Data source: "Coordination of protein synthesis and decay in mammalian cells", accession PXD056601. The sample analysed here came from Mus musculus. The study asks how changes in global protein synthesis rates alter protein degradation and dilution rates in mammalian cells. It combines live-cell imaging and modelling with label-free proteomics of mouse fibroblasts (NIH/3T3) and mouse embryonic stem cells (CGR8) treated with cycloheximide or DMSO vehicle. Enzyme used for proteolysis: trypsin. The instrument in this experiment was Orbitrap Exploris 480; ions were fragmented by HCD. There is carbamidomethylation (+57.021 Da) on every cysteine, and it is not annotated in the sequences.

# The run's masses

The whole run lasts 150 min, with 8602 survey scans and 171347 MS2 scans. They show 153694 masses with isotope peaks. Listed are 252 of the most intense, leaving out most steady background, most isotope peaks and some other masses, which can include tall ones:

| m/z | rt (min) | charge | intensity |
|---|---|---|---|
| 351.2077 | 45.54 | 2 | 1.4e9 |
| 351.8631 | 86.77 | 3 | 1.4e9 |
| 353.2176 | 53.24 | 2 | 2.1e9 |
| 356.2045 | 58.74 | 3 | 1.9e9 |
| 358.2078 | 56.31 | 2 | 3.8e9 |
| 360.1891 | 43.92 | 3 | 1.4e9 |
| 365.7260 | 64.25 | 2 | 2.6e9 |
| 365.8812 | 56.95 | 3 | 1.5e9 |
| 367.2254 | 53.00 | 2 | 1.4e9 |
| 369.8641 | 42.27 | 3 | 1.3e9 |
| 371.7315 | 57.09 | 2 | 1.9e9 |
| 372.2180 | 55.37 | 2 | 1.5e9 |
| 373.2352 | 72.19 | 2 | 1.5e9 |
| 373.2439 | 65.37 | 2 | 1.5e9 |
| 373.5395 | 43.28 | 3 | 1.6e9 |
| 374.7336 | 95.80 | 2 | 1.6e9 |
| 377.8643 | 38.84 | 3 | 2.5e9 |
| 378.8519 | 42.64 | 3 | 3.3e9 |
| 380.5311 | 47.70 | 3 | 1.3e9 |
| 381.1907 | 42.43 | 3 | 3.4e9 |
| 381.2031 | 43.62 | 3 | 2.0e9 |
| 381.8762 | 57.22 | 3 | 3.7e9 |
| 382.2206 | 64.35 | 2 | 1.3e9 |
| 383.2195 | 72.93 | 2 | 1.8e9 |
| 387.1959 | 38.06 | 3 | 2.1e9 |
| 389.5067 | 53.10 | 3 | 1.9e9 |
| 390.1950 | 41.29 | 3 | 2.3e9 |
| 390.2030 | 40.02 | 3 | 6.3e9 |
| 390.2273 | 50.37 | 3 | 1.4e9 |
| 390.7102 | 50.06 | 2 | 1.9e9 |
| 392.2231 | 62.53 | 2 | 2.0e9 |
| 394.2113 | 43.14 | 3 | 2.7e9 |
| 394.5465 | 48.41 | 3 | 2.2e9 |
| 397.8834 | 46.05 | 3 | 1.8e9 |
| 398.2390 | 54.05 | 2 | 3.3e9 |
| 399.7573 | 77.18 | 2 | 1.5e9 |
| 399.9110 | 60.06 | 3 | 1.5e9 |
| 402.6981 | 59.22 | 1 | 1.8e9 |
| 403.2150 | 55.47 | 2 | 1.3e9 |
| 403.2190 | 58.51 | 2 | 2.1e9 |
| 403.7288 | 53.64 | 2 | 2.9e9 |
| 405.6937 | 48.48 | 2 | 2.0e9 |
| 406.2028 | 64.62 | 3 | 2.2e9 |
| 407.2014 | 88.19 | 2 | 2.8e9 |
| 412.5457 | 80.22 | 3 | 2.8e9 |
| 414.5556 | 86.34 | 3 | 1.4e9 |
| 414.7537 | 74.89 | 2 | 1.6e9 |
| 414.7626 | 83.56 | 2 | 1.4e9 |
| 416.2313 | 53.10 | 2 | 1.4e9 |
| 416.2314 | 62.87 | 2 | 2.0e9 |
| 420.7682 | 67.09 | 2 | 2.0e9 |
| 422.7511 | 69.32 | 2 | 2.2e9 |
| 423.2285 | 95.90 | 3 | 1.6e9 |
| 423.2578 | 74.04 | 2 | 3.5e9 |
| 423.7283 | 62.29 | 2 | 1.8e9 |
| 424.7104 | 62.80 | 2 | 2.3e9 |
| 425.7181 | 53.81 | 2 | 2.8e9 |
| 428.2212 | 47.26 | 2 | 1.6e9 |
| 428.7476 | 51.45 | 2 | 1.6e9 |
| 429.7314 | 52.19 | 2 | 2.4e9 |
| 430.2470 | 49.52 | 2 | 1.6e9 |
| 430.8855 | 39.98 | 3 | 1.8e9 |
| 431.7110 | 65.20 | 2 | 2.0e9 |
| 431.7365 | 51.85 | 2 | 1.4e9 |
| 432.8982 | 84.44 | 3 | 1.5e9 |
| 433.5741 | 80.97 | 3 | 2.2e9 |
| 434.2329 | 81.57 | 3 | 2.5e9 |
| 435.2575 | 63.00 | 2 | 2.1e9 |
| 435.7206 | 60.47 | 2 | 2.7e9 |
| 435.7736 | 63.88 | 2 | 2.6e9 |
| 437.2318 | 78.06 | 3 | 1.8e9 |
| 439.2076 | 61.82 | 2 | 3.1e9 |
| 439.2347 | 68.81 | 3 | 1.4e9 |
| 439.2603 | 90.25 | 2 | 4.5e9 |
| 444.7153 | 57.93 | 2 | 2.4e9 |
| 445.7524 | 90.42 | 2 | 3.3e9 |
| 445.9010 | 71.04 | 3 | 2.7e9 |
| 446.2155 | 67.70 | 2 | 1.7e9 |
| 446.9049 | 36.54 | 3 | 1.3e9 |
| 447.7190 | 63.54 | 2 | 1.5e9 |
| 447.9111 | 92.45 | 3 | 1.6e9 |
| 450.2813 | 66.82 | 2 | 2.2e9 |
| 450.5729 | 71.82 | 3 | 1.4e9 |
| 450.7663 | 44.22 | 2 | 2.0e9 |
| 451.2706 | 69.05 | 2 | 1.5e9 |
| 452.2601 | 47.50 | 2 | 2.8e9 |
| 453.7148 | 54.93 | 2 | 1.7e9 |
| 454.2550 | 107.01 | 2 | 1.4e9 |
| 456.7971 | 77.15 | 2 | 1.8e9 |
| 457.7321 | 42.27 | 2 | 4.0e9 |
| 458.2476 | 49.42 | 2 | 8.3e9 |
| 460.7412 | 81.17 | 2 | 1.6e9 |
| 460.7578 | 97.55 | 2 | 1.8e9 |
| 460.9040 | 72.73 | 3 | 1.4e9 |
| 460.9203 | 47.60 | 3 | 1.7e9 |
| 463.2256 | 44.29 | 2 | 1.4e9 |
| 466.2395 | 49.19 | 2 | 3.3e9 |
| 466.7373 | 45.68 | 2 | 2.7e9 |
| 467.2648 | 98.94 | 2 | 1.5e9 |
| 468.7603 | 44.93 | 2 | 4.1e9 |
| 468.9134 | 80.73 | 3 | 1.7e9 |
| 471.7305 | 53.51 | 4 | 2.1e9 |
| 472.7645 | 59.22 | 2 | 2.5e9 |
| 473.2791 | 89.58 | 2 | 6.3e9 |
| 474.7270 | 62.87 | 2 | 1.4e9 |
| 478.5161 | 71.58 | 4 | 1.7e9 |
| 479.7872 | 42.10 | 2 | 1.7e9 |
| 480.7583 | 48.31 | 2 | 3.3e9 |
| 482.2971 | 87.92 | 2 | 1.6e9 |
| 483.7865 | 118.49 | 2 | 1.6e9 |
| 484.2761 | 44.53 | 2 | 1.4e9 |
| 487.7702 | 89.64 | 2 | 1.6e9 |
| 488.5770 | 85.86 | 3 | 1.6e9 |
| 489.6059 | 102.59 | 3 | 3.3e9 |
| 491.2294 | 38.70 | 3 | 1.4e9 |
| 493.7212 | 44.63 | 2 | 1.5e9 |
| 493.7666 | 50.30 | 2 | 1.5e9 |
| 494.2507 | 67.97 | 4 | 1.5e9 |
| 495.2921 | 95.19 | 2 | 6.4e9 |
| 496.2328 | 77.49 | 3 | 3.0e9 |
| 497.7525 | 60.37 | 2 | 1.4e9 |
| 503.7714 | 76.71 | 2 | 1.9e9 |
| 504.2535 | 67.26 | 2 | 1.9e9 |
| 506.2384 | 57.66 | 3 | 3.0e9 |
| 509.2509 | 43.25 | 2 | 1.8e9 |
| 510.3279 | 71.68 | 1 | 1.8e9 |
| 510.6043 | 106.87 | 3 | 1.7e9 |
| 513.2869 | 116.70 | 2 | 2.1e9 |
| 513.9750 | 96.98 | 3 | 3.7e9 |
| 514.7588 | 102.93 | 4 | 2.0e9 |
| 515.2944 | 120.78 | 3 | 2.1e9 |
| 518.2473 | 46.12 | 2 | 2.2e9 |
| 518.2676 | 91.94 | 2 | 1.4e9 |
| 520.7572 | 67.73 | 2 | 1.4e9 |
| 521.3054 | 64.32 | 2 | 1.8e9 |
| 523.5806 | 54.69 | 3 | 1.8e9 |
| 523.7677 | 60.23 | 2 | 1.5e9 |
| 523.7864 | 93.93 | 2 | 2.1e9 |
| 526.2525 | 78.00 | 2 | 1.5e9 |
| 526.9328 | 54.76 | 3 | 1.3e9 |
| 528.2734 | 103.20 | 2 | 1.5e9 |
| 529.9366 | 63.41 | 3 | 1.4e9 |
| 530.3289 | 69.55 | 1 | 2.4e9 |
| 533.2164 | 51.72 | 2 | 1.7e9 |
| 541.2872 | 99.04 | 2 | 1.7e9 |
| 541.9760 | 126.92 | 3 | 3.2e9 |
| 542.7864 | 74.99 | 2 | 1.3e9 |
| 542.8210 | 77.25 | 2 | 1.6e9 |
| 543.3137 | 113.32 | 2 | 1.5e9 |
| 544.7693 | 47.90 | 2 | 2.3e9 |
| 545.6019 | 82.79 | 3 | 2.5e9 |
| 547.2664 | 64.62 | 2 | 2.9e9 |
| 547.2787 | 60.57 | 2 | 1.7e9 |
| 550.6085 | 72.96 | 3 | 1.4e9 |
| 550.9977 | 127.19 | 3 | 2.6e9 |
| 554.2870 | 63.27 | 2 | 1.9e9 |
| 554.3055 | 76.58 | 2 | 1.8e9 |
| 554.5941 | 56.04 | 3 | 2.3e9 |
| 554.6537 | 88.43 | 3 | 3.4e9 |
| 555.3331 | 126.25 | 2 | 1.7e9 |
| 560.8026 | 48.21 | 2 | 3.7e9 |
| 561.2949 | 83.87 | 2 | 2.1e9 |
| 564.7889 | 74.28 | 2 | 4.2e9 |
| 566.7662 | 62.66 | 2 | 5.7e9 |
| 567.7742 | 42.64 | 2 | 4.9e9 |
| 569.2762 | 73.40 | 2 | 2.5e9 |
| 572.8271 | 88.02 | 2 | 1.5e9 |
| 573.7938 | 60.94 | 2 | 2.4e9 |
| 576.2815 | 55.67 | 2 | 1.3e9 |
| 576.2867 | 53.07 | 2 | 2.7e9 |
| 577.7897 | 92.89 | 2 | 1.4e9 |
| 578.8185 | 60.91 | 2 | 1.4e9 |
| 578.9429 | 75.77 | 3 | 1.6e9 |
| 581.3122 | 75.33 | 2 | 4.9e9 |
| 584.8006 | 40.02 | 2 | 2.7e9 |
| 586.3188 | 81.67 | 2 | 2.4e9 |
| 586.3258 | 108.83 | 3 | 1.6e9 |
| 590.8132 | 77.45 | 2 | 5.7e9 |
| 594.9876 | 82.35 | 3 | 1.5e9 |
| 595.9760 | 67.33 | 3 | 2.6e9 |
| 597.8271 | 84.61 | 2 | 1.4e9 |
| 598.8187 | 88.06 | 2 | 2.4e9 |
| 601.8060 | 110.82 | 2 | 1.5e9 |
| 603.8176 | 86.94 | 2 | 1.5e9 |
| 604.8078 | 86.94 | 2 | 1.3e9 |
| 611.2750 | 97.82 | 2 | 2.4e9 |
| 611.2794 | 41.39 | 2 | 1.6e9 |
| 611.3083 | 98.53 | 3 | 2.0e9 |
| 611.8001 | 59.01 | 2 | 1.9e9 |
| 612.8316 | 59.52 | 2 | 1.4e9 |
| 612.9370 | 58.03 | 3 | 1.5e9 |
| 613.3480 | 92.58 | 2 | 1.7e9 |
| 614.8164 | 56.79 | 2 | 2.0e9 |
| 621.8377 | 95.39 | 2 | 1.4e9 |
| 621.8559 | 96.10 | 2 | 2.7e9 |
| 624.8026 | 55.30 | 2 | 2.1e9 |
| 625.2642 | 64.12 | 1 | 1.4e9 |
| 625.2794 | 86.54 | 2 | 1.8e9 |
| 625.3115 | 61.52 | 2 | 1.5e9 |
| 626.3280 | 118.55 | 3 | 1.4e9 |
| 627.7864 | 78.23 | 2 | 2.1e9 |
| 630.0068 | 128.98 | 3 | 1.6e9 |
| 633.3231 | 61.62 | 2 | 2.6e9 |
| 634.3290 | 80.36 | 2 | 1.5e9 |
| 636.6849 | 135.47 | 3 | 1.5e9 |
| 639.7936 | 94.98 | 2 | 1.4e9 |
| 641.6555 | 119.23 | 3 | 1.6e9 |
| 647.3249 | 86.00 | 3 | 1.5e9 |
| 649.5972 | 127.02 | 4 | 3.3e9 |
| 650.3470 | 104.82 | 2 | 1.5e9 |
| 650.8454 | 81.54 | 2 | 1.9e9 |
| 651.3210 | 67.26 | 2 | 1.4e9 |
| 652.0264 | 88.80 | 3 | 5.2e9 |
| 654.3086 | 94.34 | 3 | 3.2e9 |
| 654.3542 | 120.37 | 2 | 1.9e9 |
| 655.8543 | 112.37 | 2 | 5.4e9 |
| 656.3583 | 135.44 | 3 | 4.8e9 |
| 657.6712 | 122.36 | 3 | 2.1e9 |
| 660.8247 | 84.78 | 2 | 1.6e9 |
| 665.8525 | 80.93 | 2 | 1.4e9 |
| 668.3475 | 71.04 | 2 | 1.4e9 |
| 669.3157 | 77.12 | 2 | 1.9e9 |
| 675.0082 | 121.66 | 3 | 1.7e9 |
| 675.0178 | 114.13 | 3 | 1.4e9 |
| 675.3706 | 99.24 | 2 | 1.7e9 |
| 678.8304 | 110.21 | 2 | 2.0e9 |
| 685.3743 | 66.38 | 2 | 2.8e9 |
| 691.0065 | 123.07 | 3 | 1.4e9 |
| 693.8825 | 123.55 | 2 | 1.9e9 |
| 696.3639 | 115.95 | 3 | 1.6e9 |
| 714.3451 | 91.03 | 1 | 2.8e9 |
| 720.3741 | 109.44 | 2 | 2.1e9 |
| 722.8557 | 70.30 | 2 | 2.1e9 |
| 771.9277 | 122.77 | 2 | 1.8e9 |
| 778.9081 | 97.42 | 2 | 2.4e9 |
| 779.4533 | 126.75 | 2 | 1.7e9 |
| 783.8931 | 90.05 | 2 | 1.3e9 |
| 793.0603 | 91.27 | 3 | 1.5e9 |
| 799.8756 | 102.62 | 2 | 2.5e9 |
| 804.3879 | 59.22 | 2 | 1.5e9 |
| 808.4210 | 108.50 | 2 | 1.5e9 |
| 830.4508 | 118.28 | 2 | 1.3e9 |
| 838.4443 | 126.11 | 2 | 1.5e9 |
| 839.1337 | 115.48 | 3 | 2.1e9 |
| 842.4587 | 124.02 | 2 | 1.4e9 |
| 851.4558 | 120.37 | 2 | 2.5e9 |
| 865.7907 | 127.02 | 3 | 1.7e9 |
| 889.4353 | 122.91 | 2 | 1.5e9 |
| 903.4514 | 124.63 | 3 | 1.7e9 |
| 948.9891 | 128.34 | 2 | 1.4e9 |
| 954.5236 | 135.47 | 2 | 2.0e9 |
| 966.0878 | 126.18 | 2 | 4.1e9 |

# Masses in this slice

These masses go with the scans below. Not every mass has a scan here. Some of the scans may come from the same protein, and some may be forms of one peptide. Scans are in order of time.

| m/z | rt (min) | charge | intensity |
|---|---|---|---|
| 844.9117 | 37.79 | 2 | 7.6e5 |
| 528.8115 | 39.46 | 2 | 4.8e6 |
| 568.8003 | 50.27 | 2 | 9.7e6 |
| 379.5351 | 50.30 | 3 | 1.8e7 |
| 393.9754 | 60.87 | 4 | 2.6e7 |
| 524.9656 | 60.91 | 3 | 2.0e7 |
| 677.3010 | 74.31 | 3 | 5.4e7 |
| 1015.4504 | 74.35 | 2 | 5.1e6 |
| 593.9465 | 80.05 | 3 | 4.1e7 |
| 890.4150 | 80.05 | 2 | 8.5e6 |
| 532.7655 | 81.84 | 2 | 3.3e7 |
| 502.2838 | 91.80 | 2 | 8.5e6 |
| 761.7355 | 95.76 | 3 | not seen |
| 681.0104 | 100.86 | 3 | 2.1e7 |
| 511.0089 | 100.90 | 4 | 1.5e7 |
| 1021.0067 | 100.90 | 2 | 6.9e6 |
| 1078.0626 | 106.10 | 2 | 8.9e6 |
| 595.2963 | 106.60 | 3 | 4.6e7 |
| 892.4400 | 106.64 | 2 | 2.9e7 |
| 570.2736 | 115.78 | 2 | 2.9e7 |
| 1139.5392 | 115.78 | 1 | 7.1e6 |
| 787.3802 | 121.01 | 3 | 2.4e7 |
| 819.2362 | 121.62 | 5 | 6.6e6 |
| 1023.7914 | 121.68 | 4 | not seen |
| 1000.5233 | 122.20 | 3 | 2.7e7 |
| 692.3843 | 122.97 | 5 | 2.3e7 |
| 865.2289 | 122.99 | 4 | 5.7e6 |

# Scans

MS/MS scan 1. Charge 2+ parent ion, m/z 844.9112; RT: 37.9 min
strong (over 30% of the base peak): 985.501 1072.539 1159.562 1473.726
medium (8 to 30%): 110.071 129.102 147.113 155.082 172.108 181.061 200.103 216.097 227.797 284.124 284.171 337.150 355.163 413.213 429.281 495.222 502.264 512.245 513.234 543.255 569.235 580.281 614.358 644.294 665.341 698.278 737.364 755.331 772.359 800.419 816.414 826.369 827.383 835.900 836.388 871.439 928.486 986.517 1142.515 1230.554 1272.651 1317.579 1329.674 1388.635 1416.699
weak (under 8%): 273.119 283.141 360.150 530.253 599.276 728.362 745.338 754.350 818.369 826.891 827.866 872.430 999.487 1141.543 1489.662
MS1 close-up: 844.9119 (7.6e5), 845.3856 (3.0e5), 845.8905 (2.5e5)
Proposed sequence: SQGSGLSSGGAGEGQGPKK
Conf.: very high
What each peak is:
m/z 1159.562: y13
m/z 1072.539: y12
m/z 985.501: y11
m/z 1473.726: y17
m/z 835.900: precursor-H2O^2
m/z 216.097: b2
m/z 737.364: y17^2
m/z 836.388: precursor-NH3^2
m/z 614.358: y6
m/z 1329.674: y15
m/z 1317.579: b16
m/z 928.486: y10
m/z 429.281: y4
m/z 800.419: y8
m/z 512.245: b6-H2O
m/z 502.264: a6
m/z 129.102: y1-H2O
m/z 513.234: b6-NH3
m/z 147.113: y1
m/z 1272.651: y14
m/z 155.082: int(GP)
m/z 580.281: y13^2
m/z 665.341: y15^2
m/z 1416.699: y16
m/z 530.253: b6
m/z 283.141: int(QGP)
m/z 1141.543: y13-H2O
m/z 599.276: b7-H2O
m/z 728.362: y17-H2O^2
m/z 273.119: b3
m/z 818.369: b10
m/z 360.150: b4

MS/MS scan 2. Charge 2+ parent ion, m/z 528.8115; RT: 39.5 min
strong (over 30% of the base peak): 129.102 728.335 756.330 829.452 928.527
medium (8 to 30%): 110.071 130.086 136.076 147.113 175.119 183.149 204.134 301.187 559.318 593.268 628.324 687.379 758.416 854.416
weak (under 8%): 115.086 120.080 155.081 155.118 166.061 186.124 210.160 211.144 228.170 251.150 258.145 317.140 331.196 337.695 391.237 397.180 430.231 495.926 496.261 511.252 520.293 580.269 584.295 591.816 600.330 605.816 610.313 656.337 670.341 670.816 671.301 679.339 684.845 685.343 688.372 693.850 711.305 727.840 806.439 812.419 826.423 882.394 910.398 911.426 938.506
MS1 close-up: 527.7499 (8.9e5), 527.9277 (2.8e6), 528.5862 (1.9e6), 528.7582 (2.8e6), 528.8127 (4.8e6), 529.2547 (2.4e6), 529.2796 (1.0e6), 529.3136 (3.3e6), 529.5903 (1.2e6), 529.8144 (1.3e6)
Proposed sequence: KVAAQGEVVR
Conf.: very high
What each peak is:
m/z 829.452: y8
m/z 928.527: y9
m/z 758.416: y7
m/z 175.119: y1
m/z 687.379: y6
m/z 559.318: y5
m/z 228.170: b2
m/z 210.160: b2-H2O
m/z 520.293: precursor-NH3^2
m/z 812.419: y8-NH3
m/z 211.144: b2-NH3

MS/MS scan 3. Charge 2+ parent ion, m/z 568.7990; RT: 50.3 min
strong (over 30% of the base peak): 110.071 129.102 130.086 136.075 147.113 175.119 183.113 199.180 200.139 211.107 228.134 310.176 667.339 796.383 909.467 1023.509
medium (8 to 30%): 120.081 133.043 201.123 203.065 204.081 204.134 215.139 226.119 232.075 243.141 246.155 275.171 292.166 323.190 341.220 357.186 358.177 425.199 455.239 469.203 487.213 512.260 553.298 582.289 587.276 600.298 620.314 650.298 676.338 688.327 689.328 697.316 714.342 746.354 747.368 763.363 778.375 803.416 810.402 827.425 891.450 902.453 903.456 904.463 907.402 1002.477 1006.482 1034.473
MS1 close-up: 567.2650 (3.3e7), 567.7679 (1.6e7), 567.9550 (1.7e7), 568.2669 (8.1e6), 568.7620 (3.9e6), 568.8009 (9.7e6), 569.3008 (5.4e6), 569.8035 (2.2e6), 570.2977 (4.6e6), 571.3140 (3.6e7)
Proposed sequence: LNLENKDYK
Conf.: very high
What each peak is:
m/z 228.134: b2
m/z 310.176: y2
m/z 129.102: y1-H2O
m/z 147.113: y1
m/z 796.383: y6
m/z 909.467: y7
m/z 200.139: a2
m/z 667.339: y5
m/z 130.086: y1-NH3
m/z 136.075: imm Y
m/z 211.107: b2-NH3
m/z 1023.509: y8
m/z 827.425: b7
m/z 425.199: y3
m/z 778.375: y6-H2O
m/z 1006.482: y8-NH3
m/z 487.213: int(ENKD)
m/z 512.260: y8^2
m/z 553.298: y4
m/z 292.166: y2-H2O
m/z 455.239: y7^2
m/z 810.402: b7-NH3
m/z 891.450: y7-H2O
m/z 341.220: b3

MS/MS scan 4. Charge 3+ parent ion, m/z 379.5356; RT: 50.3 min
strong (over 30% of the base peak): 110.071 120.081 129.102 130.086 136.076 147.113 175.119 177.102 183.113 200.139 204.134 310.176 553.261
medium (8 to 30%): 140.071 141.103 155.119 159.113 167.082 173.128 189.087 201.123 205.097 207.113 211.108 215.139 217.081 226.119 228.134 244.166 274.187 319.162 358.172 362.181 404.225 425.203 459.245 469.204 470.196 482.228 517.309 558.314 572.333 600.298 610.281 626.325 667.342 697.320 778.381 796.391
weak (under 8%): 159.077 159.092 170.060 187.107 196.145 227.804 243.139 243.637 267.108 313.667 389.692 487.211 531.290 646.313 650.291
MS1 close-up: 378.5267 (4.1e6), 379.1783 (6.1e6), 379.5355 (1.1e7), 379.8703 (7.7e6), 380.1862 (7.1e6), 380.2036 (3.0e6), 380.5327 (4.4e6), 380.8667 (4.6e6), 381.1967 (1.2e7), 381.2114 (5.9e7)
Same neutral mass as scan 3, in a different charge state and at about the same time. The peaks in common include scan 3's b2, y1, y2, y3, y5 and y6.
Proposed sequence: LNLENKDYK
Conf.: very high
What each peak is:
m/z 129.102: y1-H2O
m/z 147.113: y1
m/z 136.076: imm Y
m/z 310.176: y2
m/z 130.086: y1-NH3
m/z 200.139: a2
m/z 796.391: y6
m/z 425.203: y3
m/z 228.134: b2
m/z 211.108: b2-NH3
m/z 778.381: y6-H2O
m/z 667.342: y5
m/z 358.172: int(NKD)
m/z 389.692: y6-H2O^2
m/z 487.211: int(ENKD)

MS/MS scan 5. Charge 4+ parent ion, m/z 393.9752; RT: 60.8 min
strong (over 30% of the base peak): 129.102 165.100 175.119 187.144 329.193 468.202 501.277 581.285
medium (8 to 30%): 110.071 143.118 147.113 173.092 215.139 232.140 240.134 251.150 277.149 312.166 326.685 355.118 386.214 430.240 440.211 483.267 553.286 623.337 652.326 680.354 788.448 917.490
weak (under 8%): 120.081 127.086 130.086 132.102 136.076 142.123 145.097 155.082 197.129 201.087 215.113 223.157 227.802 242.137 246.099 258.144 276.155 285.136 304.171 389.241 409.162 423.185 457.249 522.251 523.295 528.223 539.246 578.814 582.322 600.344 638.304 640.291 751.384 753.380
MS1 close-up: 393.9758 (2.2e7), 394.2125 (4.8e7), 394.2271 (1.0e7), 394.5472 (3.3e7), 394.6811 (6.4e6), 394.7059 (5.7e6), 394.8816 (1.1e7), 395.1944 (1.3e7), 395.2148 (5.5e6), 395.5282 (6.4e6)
Proposed sequence: LTIAEKEAEAKLEK
Conf.: very high
What each peak is:
m/z 187.144: a2
m/z 129.102: y1-H2O
m/z 623.337: y11^2
m/z 147.113: y1
m/z 215.139: b2
m/z 917.490: y8
m/z 788.448: y7
m/z 386.214: y7-NH3^2
m/z 523.295: y9^2
m/z 130.086: y1-NH3
m/z 389.241: y3
m/z 258.144: y2-H2O
m/z 197.129: b2-H2O
m/z 276.155: y2
m/z 578.814: y10-H2O^2
Looks chimeric with: GCHLLVATPGR (3+, m/z 394.21): y1 175.119, y2 232.140, y3 329.193, b3 355.118, y4 430.240, b4 468.202, y5 501.277, b5 581.285, y6 600.344, b6 680.354

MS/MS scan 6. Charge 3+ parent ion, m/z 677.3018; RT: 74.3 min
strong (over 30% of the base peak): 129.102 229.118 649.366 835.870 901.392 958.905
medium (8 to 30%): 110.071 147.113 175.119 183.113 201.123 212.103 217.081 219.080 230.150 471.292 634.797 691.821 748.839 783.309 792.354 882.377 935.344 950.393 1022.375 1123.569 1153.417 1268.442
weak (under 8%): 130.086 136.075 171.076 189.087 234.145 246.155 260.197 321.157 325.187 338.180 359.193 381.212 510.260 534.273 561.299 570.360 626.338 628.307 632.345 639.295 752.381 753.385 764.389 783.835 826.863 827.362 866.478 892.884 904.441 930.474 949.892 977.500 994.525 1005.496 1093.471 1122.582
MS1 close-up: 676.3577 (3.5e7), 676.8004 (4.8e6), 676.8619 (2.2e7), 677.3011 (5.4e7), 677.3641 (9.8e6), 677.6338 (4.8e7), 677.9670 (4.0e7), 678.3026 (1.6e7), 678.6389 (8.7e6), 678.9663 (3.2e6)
Proposed sequence: IDMSSNNGCMRDPTLYR
Conf.: very high
What each peak is:
m/z 649.366: y5
m/z 901.392: y15^2
m/z 835.870: y14^2
m/z 958.905: y16^2
m/z 229.118: b2
m/z 792.354: y13^2
m/z 201.123: a2
m/z 175.119: y1
m/z 748.839: y12^2
m/z 634.797: y10^2
m/z 950.393: y16-NH3^2
m/z 219.080: int(MS)
m/z 691.821: y11^2
m/z 827.362: y14-NH3^2
m/z 892.884: y15-NH3^2
m/z 764.389: y6
m/z 321.157: y2-NH3
m/z 949.892: y16-H2O^2
m/z 826.863: y14-H2O^2
m/z 136.075: imm Y
m/z 783.835: y13-NH3^2
m/z 325.187: y5^2
m/z 632.345: y5-NH3
m/z 338.180: y2
Looks chimeric with: TKEQILEEFSK (2+, m/z 676.36): y1 147.113, b2 230.150, y2 234.145, b3 359.193, y3 381.212, y5 639.295, y6 752.381

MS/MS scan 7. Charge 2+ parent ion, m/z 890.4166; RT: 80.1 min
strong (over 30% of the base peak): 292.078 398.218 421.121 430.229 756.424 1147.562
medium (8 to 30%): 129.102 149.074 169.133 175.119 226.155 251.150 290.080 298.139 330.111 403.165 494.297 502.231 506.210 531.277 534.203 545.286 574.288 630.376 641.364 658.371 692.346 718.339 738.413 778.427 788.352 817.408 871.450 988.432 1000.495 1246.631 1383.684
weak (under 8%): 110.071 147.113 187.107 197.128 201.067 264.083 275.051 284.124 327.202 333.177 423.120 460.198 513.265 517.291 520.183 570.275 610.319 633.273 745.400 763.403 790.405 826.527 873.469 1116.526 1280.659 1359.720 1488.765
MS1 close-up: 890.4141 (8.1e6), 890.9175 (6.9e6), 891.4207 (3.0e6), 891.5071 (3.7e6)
Proposed sequence: MCEIVFEDPKTPGEK
Conf.: very high
What each peak is:
m/z 421.121: b3
m/z 756.424: y7
m/z 430.229: y4
m/z 292.078: b2
m/z 1147.562: y10
m/z 534.203: b4
m/z 641.364: y6-H2O
m/z 1246.631: y11
m/z 403.165: int(CEI)
m/z 290.080: int(CE)
m/z 531.277: y5
m/z 506.210: a4
m/z 226.155: int(PK)
m/z 129.102: y1-H2O
m/z 1000.495: y9
m/z 502.231: int(CEIV)
m/z 738.413: y7-H2O
m/z 871.450: y8
m/z 574.288: y10^2
m/z 264.083: a2
m/z 633.273: b5
m/z 1359.720: y12
m/z 147.113: y1
m/z 327.202: int(PKT)
m/z 513.265: y5-H2O
m/z 610.319: int(PKTPGE)
m/z 1488.765: y13
m/z 284.124: int(PGE)
m/z 333.177: y3

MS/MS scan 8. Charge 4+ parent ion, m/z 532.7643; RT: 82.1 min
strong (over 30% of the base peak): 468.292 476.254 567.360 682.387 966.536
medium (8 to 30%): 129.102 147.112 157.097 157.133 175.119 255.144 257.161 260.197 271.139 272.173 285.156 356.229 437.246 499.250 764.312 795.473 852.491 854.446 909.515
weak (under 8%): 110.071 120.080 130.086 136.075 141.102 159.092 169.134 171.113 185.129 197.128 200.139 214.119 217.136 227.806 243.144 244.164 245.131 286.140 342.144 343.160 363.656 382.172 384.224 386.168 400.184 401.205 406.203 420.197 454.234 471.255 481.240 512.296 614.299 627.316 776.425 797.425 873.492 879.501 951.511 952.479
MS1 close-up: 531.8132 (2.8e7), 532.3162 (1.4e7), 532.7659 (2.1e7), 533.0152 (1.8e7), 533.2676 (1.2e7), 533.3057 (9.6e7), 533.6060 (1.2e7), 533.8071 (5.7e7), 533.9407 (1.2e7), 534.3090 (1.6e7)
Proposed sequence: DSKHEELMLGDPCLKDLK
Conf.: high
What each peak is:
m/z 129.102: y1-H2O
m/z 260.197: y2
m/z 437.246: y7^2
m/z 147.112: y1
m/z 873.492: y7
m/z 110.071: imm H
m/z 130.086: y1-NH3
m/z 363.656: b6^2
m/z 776.425: y6
m/z 420.197: b7^2
Looks chimeric with: VGGGIDVPVPR (2+, m/z 533.31): b2 157.097, y1 175.119, b3 214.119, b4 271.139, y2 272.173, b5 384.224, y4 468.292, b6 499.250, y5 567.360, y6 682.387, y7 795.473, y8 852.491, y9 909.515, y10 966.536

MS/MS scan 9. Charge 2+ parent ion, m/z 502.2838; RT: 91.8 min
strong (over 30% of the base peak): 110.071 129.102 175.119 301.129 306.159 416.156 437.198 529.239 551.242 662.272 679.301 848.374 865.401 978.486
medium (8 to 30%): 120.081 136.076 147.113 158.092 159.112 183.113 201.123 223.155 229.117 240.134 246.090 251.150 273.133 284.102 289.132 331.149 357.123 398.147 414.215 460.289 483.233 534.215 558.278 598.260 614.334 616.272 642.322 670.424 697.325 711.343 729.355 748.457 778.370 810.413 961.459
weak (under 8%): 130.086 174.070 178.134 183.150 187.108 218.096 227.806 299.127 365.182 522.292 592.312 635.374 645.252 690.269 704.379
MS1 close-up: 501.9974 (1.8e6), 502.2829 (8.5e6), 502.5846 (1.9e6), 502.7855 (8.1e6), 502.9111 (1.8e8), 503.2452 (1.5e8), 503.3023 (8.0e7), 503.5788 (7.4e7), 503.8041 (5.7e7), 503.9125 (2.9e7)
Proposed sequence: no reliable match
Part of the spectrum fits: LDYHISVQNMMR (3+, m/z 502.91): y1 175.119, b2 229.117, y2 306.159, y3 437.198, b4 529.239, y4 551.242, b5 642.322, y5 679.301, b6 729.355, y6 778.370, y7 865.401, y8 978.486

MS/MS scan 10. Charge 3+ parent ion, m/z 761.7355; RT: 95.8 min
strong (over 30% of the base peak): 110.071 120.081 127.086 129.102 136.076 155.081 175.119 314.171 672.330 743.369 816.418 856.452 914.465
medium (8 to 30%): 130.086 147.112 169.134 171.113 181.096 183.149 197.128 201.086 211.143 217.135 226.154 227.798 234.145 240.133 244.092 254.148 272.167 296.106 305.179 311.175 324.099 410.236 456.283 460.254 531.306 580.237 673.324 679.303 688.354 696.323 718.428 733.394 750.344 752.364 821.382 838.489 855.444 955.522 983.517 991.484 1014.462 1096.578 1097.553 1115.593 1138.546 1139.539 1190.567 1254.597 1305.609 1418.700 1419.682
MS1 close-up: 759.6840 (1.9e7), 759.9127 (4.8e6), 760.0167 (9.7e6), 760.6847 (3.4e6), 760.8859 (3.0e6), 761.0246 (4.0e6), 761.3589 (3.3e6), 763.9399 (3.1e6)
Proposed sequence: KEVVPVNVLDAQEEMKEVAR
Conf.: high
What each peak is:
m/z 175.119: y1
m/z 914.465: y16^2
m/z 816.418: y14^2
m/z 991.484: y8
m/z 1305.609: y11
m/z 456.283: b4
m/z 1418.700: y12
m/z 240.133: b2-H2O
m/z 1190.567: y10
m/z 733.394: y6

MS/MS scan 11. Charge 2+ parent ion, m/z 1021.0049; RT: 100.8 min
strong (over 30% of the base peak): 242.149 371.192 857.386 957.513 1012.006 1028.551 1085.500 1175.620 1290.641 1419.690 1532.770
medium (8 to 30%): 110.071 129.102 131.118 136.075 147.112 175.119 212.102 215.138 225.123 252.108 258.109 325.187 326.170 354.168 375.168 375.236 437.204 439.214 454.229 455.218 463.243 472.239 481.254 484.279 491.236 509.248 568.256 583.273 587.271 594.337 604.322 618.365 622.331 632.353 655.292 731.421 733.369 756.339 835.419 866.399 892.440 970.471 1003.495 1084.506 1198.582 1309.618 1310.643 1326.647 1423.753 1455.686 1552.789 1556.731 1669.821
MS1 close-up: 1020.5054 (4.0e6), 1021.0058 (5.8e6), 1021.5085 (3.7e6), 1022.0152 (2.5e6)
Proposed sequence: EKNHIEDFAPEVAWVTR
Conf.: very high
What each peak is:
m/z 1419.690: y12
m/z 957.513: y8
m/z 1175.620: y10
m/z 1532.770: y13
m/z 1028.551: y9
m/z 1012.006: precursor-H2O^2
m/z 1290.641: y11
m/z 509.248: b4
m/z 622.331: b5
m/z 481.254: a4
m/z 175.119: y1
m/z 835.419: y14^2
m/z 1669.821: y14
m/z 866.399: b7
m/z 110.071: imm H
m/z 375.236: y3
m/z 326.170: int(PEV)
m/z 594.337: a5
m/z 1084.506: b9
m/z 604.322: b5-H2O
m/z 632.353: y5
m/z 491.236: b4-H2O
m/z 733.369: b6-H2O
m/z 731.421: y6
m/z 892.440: y15^2
Looks chimeric with: IQEITEQLDITTSEYEK (2+, m/z 1020.50): y1 147.112, b2 242.149, b3 371.192, b4 484.279, y5 655.292, y6 756.339, y7 857.386, y8 970.471, y9 1085.500, y10 1198.582, y11 1326.647, y12 1455.686, y13 1556.731

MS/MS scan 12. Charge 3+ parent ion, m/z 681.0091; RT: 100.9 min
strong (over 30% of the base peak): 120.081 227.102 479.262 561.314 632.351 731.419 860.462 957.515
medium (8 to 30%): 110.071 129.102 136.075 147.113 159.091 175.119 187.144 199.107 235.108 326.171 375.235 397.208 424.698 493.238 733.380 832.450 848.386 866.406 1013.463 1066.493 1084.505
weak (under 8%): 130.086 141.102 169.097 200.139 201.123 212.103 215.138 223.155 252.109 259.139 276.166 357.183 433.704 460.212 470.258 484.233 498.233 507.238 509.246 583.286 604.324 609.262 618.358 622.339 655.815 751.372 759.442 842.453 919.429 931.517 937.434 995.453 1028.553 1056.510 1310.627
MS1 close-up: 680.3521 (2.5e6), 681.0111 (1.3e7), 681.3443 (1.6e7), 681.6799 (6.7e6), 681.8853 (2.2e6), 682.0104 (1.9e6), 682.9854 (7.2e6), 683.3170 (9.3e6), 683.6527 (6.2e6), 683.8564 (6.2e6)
The same neutral mass as scan 11, at another charge and at about the same time. Shared peaks include scan 11's b7, b9, y1, y3, y5, y6, y8 and y9.
Proposed sequence: EKNHIEDFAPEVAWVTR
Conf.: very high
What each peak is:
m/z 957.515: y8
m/z 632.351: y5
m/z 731.419: y6
m/z 120.081: imm F
m/z 227.102: int(PE)
m/z 561.314: y4
m/z 860.462: y7
m/z 479.262: y8^2
m/z 199.107: int(PE-CO)
m/z 1084.505: b9
m/z 175.119: y1
m/z 110.071: imm H
m/z 375.235: y3
m/z 326.171: int(PEV)
m/z 1066.493: b9-H2O
m/z 866.406: b7
m/z 848.386: b7-H2O
m/z 159.091: imm W
m/z 1013.463: b8
m/z 424.698: b7-H2O^2
m/z 397.208: int(APEV)
m/z 842.453: y7-H2O
m/z 470.258: y8-H2O^2
m/z 276.166: y2
m/z 201.123: int(VT)
m/z 433.704: b7^2
m/z 252.109: int(NH)
m/z 259.139: y2-NH3
m/z 507.238: b8^2
m/z 169.097: int(AP)
m/z 995.453: b8-H2O
m/z 509.246: b4
m/z 1056.510: a9
m/z 1028.553: y9
m/z 498.233: b8-H2O^2
m/z 751.372: b6
m/z 141.102: int(AP-CO)
m/z 604.324: b5-H2O
m/z 583.286: int(PEVAW)
Looks chimeric with: YPNIELSYEVVDKDSIR (3+, m/z 680.68): y5 618.358, y6 733.380, y7 832.450, y8 931.517

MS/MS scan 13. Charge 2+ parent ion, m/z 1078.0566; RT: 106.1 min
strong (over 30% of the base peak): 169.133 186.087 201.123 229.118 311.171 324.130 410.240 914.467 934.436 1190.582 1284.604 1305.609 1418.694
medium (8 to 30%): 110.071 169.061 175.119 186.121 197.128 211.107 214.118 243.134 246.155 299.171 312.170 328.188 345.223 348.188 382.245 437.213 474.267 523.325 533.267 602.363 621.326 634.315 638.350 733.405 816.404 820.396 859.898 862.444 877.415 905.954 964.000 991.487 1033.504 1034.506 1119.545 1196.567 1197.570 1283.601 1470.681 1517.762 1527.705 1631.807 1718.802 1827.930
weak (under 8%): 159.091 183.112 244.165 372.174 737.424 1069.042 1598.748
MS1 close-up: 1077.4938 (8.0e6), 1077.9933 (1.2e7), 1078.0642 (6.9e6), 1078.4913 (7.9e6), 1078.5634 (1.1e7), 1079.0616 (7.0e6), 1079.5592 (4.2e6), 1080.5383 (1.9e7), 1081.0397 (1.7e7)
Against scan 10, this peptide measures about 128.09 Da lighter. The peaks in common include scan 10's y1, y6, y8, y10, y11, y12, y14^2 and y16^2. Shifted by that mass: scan 10's b4 to 328.188 (b3 here).
Proposed sequence: EVVPVNVLDAQEEMKEVAR
Conf.: very high
What each peak is:
m/z 914.467: y16^2
m/z 1418.694: y12
m/z 311.171: int(PVN)
m/z 1305.609: y11
m/z 229.118: b2
m/z 1190.582: y10
m/z 410.240: int(VPVN)
m/z 201.123: a2
m/z 169.133: int(VP-CO)
m/z 638.350: b6
m/z 1119.545: y9
m/z 1827.930: y16
m/z 991.487: y8
m/z 197.128: int(VP)
m/z 816.404: y14^2
m/z 1631.807: y14
m/z 1517.762: y13
m/z 862.444: y7
m/z 175.119: y1
m/z 964.000: y17^2
m/z 211.107: b2-H2O
m/z 733.405: y6
m/z 474.267: y4
m/z 345.223: y3
m/z 905.954: b16^2
m/z 328.188: b3
m/z 523.325: int(PVNVL)
m/z 214.118: int(VN)
m/z 246.155: y2
m/z 621.326: b6-NH3
m/z 602.363: y5
m/z 737.424: b7
m/z 1069.042: precursor-H2O^2
Looks chimeric with: GQIEEAGWSYVGGWTGQGGSK (2+, m/z 1077.49): b2 186.087, b3 299.171, y4 348.188, y6 533.267, y7 634.315, y8 820.396, y9 877.415, y10 934.436, y11 1033.504, y12 1196.567, y13 1283.601

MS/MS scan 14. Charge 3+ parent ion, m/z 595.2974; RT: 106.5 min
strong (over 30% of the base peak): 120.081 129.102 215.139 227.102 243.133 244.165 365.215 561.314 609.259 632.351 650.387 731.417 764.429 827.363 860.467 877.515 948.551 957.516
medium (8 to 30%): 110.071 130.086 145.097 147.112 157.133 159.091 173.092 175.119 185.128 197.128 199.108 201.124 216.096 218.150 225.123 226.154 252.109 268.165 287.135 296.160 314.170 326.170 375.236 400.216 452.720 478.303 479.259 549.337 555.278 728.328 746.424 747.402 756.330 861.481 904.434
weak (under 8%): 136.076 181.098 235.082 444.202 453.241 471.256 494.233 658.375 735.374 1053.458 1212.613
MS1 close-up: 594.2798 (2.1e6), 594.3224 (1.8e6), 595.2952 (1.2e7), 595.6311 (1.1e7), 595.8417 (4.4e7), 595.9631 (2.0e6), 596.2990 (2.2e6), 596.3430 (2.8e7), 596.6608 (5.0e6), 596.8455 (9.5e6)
Relative to scan 11, the neutral mass is about 257.12 Da lighter. Recurring here: that scan's y1, y3, y5, y6 and y8. Shifted by that mass: scan 11's b9 to 827.363 (b7 here).
Proposed sequence: NHIEDFAPEVAWVTR
Conf.: very high
What each peak is:
m/z 731.417: y6
m/z 632.351: y5
m/z 120.081: imm F
m/z 957.516: y8
m/z 561.314: y4
m/z 609.259: b5
m/z 827.363: b7
m/z 860.467: y7
m/z 756.330: b6
m/z 252.109: b2
m/z 479.259: y8^2
m/z 375.236: y3
m/z 110.071: imm H
m/z 175.119: y1
m/z 159.091: imm W
m/z 326.170: int(PEV)
m/z 1053.458: b9
m/z 494.233: b4
m/z 235.082: b2-NH3
Looks chimeric with: ELALNTALFAK (2+, m/z 595.84): y1 147.112, y2 218.150, b2 243.133, b3 314.170, y3 365.215, y4 478.303, y5 549.337, y6 650.387, y7 764.429, y8 877.515, y9 948.551

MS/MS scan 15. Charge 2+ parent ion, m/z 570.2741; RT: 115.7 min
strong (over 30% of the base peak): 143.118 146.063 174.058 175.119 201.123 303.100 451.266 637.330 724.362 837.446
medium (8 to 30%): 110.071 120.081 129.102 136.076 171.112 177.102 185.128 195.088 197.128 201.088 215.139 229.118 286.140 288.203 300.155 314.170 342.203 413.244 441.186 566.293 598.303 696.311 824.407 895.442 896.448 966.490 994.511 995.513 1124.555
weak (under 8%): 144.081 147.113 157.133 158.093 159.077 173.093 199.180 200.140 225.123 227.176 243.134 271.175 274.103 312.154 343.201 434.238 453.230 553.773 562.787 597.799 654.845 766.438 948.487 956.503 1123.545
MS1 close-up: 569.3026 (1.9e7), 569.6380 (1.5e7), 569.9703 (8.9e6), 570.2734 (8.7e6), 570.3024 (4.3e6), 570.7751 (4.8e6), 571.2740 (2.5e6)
Proposed sequence: [+42.0106]-MELSADYLR
Conf.: very high
What each peak is:
m/z 724.362: y6
m/z 174.058: b1
m/z 451.266: y3
m/z 837.446: y7
m/z 303.100: b2
m/z 146.063: a1
m/z 637.330: y5
m/z 201.123: int(LS)
m/z 175.119: y1
m/z 566.293: y4
m/z 215.139: int(EL-CO)
m/z 966.490: y8
m/z 136.076: imm Y
m/z 288.203: y2
m/z 274.103: int(SAD)
m/z 271.175: y2-NH3
m/z 434.238: y3-NH3
m/z 159.077: int(SA)
m/z 243.134: int(EL)
m/z 225.123: int(EL-H2O)
m/z 158.093: y1-NH3

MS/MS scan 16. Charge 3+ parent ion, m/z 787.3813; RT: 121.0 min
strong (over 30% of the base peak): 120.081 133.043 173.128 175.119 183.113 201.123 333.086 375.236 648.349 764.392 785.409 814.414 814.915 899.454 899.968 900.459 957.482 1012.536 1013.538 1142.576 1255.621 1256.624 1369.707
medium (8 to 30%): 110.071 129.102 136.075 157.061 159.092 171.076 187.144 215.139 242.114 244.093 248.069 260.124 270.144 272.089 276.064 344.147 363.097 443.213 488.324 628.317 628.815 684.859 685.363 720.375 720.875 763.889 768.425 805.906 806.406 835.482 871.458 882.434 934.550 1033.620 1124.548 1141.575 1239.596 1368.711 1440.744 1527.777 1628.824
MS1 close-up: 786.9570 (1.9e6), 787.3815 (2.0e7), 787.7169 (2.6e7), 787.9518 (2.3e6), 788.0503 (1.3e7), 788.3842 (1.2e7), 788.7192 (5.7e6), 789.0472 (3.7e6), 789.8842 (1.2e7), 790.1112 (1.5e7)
Proposed sequence: LSSCDGLTSAINELNHCLSLR
Conf.: very high
What each peak is:
m/z 1256.624: y10 13C
m/z 900.459: y7 13C
m/z 899.454: y7
m/z 1255.621: y10
m/z 173.128: a2
m/z 201.123: b2
m/z 785.409: y6
m/z 648.349: y5
m/z 1013.538: y8 13C
m/z 175.119: y1
m/z 133.043: imm C(cam)
m/z 1012.536: y8
m/z 183.113: b2-H2O
m/z 814.414: y14^2
m/z 1142.576: y9 13C
m/z 375.236: y3
m/z 333.086: int(CDG)
m/z 1141.575: y9
m/z 110.071: imm H
m/z 242.114: int(TSA-H2O)
m/z 628.815: y10^2 13C
m/z 270.144: b3-H2O
m/z 685.363: y11^2 13C
m/z 763.889: y13^2
m/z 720.875: y12^2 13C
m/z 1368.711: y11
m/z 806.406: y14-NH3^2 13C
m/z 363.097: int(SCD)
m/z 488.324: y4
m/z 628.317: y10^2
m/z 1124.548: y9-NH3
m/z 684.859: y11^2
m/z 805.906: y14-NH3^2
m/z 260.124: int(TSA)
m/z 720.375: y12^2
m/z 882.434: y7-NH3

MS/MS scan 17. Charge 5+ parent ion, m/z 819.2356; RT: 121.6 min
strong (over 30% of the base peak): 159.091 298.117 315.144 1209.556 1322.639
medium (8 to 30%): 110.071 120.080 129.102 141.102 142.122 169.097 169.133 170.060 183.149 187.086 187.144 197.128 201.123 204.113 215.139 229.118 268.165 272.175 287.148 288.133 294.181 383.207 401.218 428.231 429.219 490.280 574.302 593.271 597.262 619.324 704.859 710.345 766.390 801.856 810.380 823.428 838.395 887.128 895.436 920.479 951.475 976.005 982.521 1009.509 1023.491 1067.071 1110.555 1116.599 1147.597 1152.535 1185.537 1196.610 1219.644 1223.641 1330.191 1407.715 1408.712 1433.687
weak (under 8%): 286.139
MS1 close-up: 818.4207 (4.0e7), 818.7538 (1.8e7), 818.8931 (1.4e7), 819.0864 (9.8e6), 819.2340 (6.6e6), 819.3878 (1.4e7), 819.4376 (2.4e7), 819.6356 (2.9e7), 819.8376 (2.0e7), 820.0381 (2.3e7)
Proposed sequence: ITWLAESTHALPIPAVCVTYEHLITKPVLGKDEDFK
Conf.: high
What each peak is:
m/z 159.091: imm W
m/z 187.144: a2
m/z 1147.597: y10
m/z 887.128: y23^3
m/z 294.181: y2
m/z 1196.610: y20^2
m/z 215.139: b2
m/z 1330.191: y23^2
m/z 383.207: y10^3
m/z 129.102: y1-H2O
m/z 1067.071: y18^2
m/z 1110.555: b10
m/z 838.395: y7
m/z 268.165: int(PAV)
m/z 120.080: imm F
m/z 1116.599: y19^2
m/z 1223.641: b11
m/z 110.071: imm H
m/z 401.218: b3
m/z 951.475: y8
m/z 574.302: y10^2
m/z 982.521: b26^3
m/z 197.128: b2-H2O
Looks chimeric with: WQIGEQEFEALMR (2+, m/z 818.89): b2 315.144, b3 428.231, y4 490.280, y5 619.324, y6 766.390, y7 895.436, y8 1023.491, y9 1152.535, y10 1209.556, y11 1322.639

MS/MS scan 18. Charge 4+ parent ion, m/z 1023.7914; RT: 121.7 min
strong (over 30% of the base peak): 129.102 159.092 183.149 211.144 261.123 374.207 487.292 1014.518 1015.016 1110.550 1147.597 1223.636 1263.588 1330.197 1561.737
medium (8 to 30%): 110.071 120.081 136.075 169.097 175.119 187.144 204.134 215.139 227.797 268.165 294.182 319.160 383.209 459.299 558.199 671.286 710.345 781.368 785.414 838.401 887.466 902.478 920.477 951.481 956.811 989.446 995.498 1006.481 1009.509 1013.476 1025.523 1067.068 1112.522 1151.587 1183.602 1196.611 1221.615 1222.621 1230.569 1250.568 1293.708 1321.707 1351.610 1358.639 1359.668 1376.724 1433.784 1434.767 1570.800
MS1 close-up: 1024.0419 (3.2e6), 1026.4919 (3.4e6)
Same neutral mass as scan 17, at another charge and at about the same time. Shared peaks include scan 17's y2, y7, y8, y10, y10^3, y18^2, y20^2 and y23^2.
Proposed sequence: ITWLAESTHALPIPAVCVTYEHLITKPVLGKDEDFK
Conf.: high
What each peak is:
m/z 1223.636: b11
m/z 1330.197: y23^2
m/z 159.092: imm W
m/z 1147.597: y10
m/z 129.102: y1-H2O
m/z 1110.550: b10
m/z 781.368: y6
m/z 136.075: imm Y
m/z 110.071: imm H
m/z 1433.784: b13
m/z 1196.611: y20^2
m/z 215.139: b2
m/z 838.401: y7
m/z 383.209: y10^3
m/z 187.144: a2
m/z 902.478: b8
m/z 294.182: y2
m/z 951.481: y8
m/z 120.081: imm F
m/z 1376.724: y12
m/z 1321.707: y23-NH3^2
m/z 268.165: int(PAV)
m/z 1067.068: y18^2
Looks chimeric with: IPYLPITNFNQNWQDGK (2+, m/z 1024.51): y2 204.134, b2 211.144, y3 319.160, b3 374.207, b4 487.292, y8 989.446, y11 1351.610, y13 1561.737

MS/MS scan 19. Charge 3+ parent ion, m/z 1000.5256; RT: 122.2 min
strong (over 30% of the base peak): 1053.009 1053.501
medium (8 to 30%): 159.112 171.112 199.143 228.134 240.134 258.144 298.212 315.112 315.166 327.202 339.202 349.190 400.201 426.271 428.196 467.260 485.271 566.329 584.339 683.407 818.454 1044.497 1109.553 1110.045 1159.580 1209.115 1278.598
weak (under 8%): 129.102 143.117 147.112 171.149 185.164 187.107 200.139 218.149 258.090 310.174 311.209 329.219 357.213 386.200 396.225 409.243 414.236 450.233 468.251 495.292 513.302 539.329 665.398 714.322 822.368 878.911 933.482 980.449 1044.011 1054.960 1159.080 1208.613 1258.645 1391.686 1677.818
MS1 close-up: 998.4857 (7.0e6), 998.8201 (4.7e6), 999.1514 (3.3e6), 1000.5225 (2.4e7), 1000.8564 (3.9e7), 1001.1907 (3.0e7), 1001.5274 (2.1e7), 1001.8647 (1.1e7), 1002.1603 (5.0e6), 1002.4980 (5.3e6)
Proposed sequence: VASVQVVVIPCGITNALSEEDREALMAK
Conf.: very high
What each peak is:
m/z 1053.009: y19^2
m/z 240.134: b3-H2O
m/z 1110.045: y20^2 13C
m/z 199.143: int(VV)
m/z 228.134: int(VQ)
m/z 485.271: b5
m/z 1109.553: y20^2
m/z 327.202: int(VQV)
m/z 258.144: b3
m/z 584.339: b6
m/z 339.202: b4-H2O
m/z 428.196: int(IPCG)
m/z 298.212: int(VVV)
m/z 426.271: int(VQVV)
m/z 171.112: b2
m/z 315.166: int(SVQ)
m/z 315.112: int(PCG)
m/z 1209.115: y22^2 13C
m/z 1278.598: y11
m/z 1159.580: y21^2 13C
m/z 467.260: b5-H2O
m/z 566.329: b6-H2O
m/z 159.112: int(SV-CO)
m/z 683.407: b7
m/z 818.454: y7
m/z 349.190: y3
m/z 258.090: int(PC)
m/z 414.236: int(SVQV)
m/z 386.200: int(ASVQ)
m/z 171.149: int(VV-CO)
m/z 200.139: y2-H2O
m/z 218.149: y2
m/z 187.107: int(SV)
m/z 357.213: b4
m/z 1159.080: y21^2
m/z 1208.613: y22^2
m/z 143.117: a2
m/z 1391.686: y12
m/z 329.219: a4
m/z 1677.818: y15
m/z 665.398: b7-H2O
m/z 147.112: y1
m/z 933.482: y8
m/z 129.102: y1-H2O

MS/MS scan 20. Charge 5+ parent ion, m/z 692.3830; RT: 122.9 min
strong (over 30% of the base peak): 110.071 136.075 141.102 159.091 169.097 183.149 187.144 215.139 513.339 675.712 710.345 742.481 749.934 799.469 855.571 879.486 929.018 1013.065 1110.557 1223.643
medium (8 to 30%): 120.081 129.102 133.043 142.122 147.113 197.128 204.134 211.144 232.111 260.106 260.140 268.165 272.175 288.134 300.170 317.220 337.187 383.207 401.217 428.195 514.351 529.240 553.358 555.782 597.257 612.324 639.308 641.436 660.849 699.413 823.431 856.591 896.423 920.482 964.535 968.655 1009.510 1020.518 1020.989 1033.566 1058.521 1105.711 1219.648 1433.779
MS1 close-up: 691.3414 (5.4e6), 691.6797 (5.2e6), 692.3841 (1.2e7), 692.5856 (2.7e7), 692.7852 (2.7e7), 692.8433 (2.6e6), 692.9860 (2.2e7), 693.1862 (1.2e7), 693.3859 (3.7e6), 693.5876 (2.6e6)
Relative to scan 18, the neutral mass is about 634.26 Da lighter. Shared peaks include scan 18's b2, b10, b11 and b13. Moved by the same mass, divided by the ion's charge: that scan's y6 to 147.113 (y1 here), y8 to 317.220 (y3 here), y10 to 513.339 (y5 here), y12 to 742.481 (y7 here), y18^2 to 749.934 (y13^2 here).
Proposed sequence: ITWLAESTHALPIPAVCVTYEHLITKPVLGK
Conf.: very high
What each peak is:
m/z 159.091: imm W
m/z 879.486: y15^2
m/z 187.144: a2
m/z 1013.065: y18^2
m/z 513.339: y5
m/z 169.097: int(PA)
m/z 749.934: y13^2
m/z 136.075: imm Y
m/z 1223.643: b11
m/z 215.139: b2
m/z 183.149: int(LP-CO)
m/z 799.469: y14^2
m/z 1110.557: b10
m/z 141.102: int(PA-CO)
m/z 855.571: y8
m/z 110.071: imm H
m/z 742.481: y7
m/z 675.712: y18^3
m/z 929.018: y16^2
m/z 272.175: int(WL-CO)
m/z 129.102: y1-H2O
m/z 133.043: imm C(cam)
m/z 317.220: y3
m/z 383.207: b3-H2O
m/z 268.165: int(PAV)
m/z 232.111: int(VC-CO)
m/z 968.655: y9
m/z 204.134: y2
m/z 964.535: y17^2
m/z 555.782: b10^2
m/z 1105.711: y10
m/z 288.134: int(TW)
m/z 211.144: int(LP)
m/z 260.106: int(VC)
m/z 660.849: b12^2
m/z 1433.779: b13
m/z 699.413: y12^2
m/z 401.217: b3
m/z 260.140: int(TW-CO)
m/z 197.128: b2-H2O
m/z 553.358: y10^2
m/z 428.195: int(PAVC)
m/z 641.436: y6
m/z 612.324: b11^2
m/z 147.113: y1
m/z 300.170: int(WL)

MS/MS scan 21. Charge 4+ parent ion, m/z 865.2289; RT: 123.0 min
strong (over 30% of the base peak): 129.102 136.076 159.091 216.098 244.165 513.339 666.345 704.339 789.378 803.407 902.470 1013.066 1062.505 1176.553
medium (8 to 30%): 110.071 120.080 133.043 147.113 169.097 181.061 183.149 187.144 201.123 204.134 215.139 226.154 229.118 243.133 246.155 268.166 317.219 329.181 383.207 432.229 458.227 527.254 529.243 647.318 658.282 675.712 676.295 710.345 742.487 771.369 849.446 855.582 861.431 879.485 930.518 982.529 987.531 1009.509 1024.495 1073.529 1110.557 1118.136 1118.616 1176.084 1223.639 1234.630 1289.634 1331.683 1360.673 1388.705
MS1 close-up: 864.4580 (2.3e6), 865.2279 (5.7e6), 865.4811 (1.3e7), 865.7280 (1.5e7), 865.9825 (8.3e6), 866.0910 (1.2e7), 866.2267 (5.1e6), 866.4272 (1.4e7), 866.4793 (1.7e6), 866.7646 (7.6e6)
Same neutral mass as scan 20, in a different charge state and at about the same time. Shared peaks include that scan's y1, y2, y3, y5, y7, y15^2, y18^2 and y18^3.
Proposed sequence: ITWLAESTHALPIPAVCVTYEHLITKPVLGK
Conf.: high
What each peak is:
m/z 136.076: imm Y
m/z 159.091: imm W
m/z 902.470: b8
m/z 1013.066: y18^2
m/z 513.339: y5
m/z 129.102: y1-H2O
m/z 187.144: a2
m/z 215.139: b2
m/z 1223.639: b11
m/z 110.071: imm H
m/z 1110.557: b10
m/z 147.113: y1
m/z 383.207: b3-H2O
m/z 1118.136: y20^2
m/z 317.219: y3
m/z 268.166: int(PAV)
m/z 742.487: y7
m/z 982.529: b26^3
m/z 133.043: imm C(cam)
m/z 675.712: y18^3
m/z 879.485: y15^2
m/z 204.134: y2

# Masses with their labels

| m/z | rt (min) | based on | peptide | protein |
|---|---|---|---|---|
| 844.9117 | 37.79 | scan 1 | SQGSGLSSGGAGEGQGPKK | Eprs1 |
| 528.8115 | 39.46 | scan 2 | KVAAQGEVVR | Eprs1 |
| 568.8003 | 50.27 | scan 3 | LNLENKDYK | Eprs1 |
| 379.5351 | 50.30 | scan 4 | LNLENKDYK | Eprs1 |
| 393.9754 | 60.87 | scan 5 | LTIAEKEAEAKLEK | Eprs1 |
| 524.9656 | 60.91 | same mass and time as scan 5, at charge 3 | LTIAEKEAEAKLEK | Eprs1 |
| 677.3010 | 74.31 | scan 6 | IDMSSNNGCMRDPTLYR | Eprs1 |
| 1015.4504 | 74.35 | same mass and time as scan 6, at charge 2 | IDMSSNNGCMRDPTLYR | Eprs1 |
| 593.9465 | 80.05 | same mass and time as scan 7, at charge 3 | MCEIVFEDPKTPGEK | Eprs1 |
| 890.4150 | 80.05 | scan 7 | MCEIVFEDPKTPGEK | Eprs1 |
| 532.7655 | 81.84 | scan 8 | DSKHEELMLGDPCLKDLK | Eprs1 |
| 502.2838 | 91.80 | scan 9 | unlabelled | - |
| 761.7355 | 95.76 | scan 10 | KEVVPVNVLDAQEEMKEVAR | Eprs1 |
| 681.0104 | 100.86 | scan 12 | EKNHIEDFAPEVAWVTR | Eprs1 |
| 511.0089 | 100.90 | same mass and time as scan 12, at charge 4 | EKNHIEDFAPEVAWVTR | Eprs1 |
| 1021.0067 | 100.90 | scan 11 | EKNHIEDFAPEVAWVTR | Eprs1 |
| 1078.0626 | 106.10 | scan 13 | EVVPVNVLDAQEEMKEVAR | Eprs1 |
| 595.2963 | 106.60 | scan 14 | NHIEDFAPEVAWVTR | Eprs1 |
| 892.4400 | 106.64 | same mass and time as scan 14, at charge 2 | NHIEDFAPEVAWVTR | Eprs1 |
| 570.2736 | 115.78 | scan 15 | [+42.0106]-MELSADYLR | Bola2 |
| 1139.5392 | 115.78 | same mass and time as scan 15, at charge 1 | [+42.0106]-MELSADYLR | Bola2 |
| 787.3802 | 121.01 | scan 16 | LSSCDGLTSAINELNHCLSLR | a variant or close relative of Eprs1 |
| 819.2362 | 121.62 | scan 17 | ITWLAESTHALPIPAVCVTYEHLITKPVLGKDEDFK | a variant or close relative of Eprs1 |
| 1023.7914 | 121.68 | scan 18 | ITWLAESTHALPIPAVCVTYEHLITKPVLGKDEDFK | a variant or close relative of Eprs1 |
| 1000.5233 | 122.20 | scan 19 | VASVQVVVIPCGITNALSEEDREALMAK | Eprs1 |
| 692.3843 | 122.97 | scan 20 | ITWLAESTHALPIPAVCVTYEHLITKPVLGK | a variant or close relative of Eprs1 |
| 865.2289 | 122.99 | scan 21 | ITWLAESTHALPIPAVCVTYEHLITKPVLGK | a variant or close relative of Eprs1 |

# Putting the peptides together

- Scans 1, 2, 3, 4, 5, 6, 7, 8, 10, 11, 12, 13, 14, 16, 17, 18, 19, 20 and 21: 15 peptides of Bifunctional glutamate/proline--tRNA ligase (Eprs1, Q8CGC7) or of its close relatives.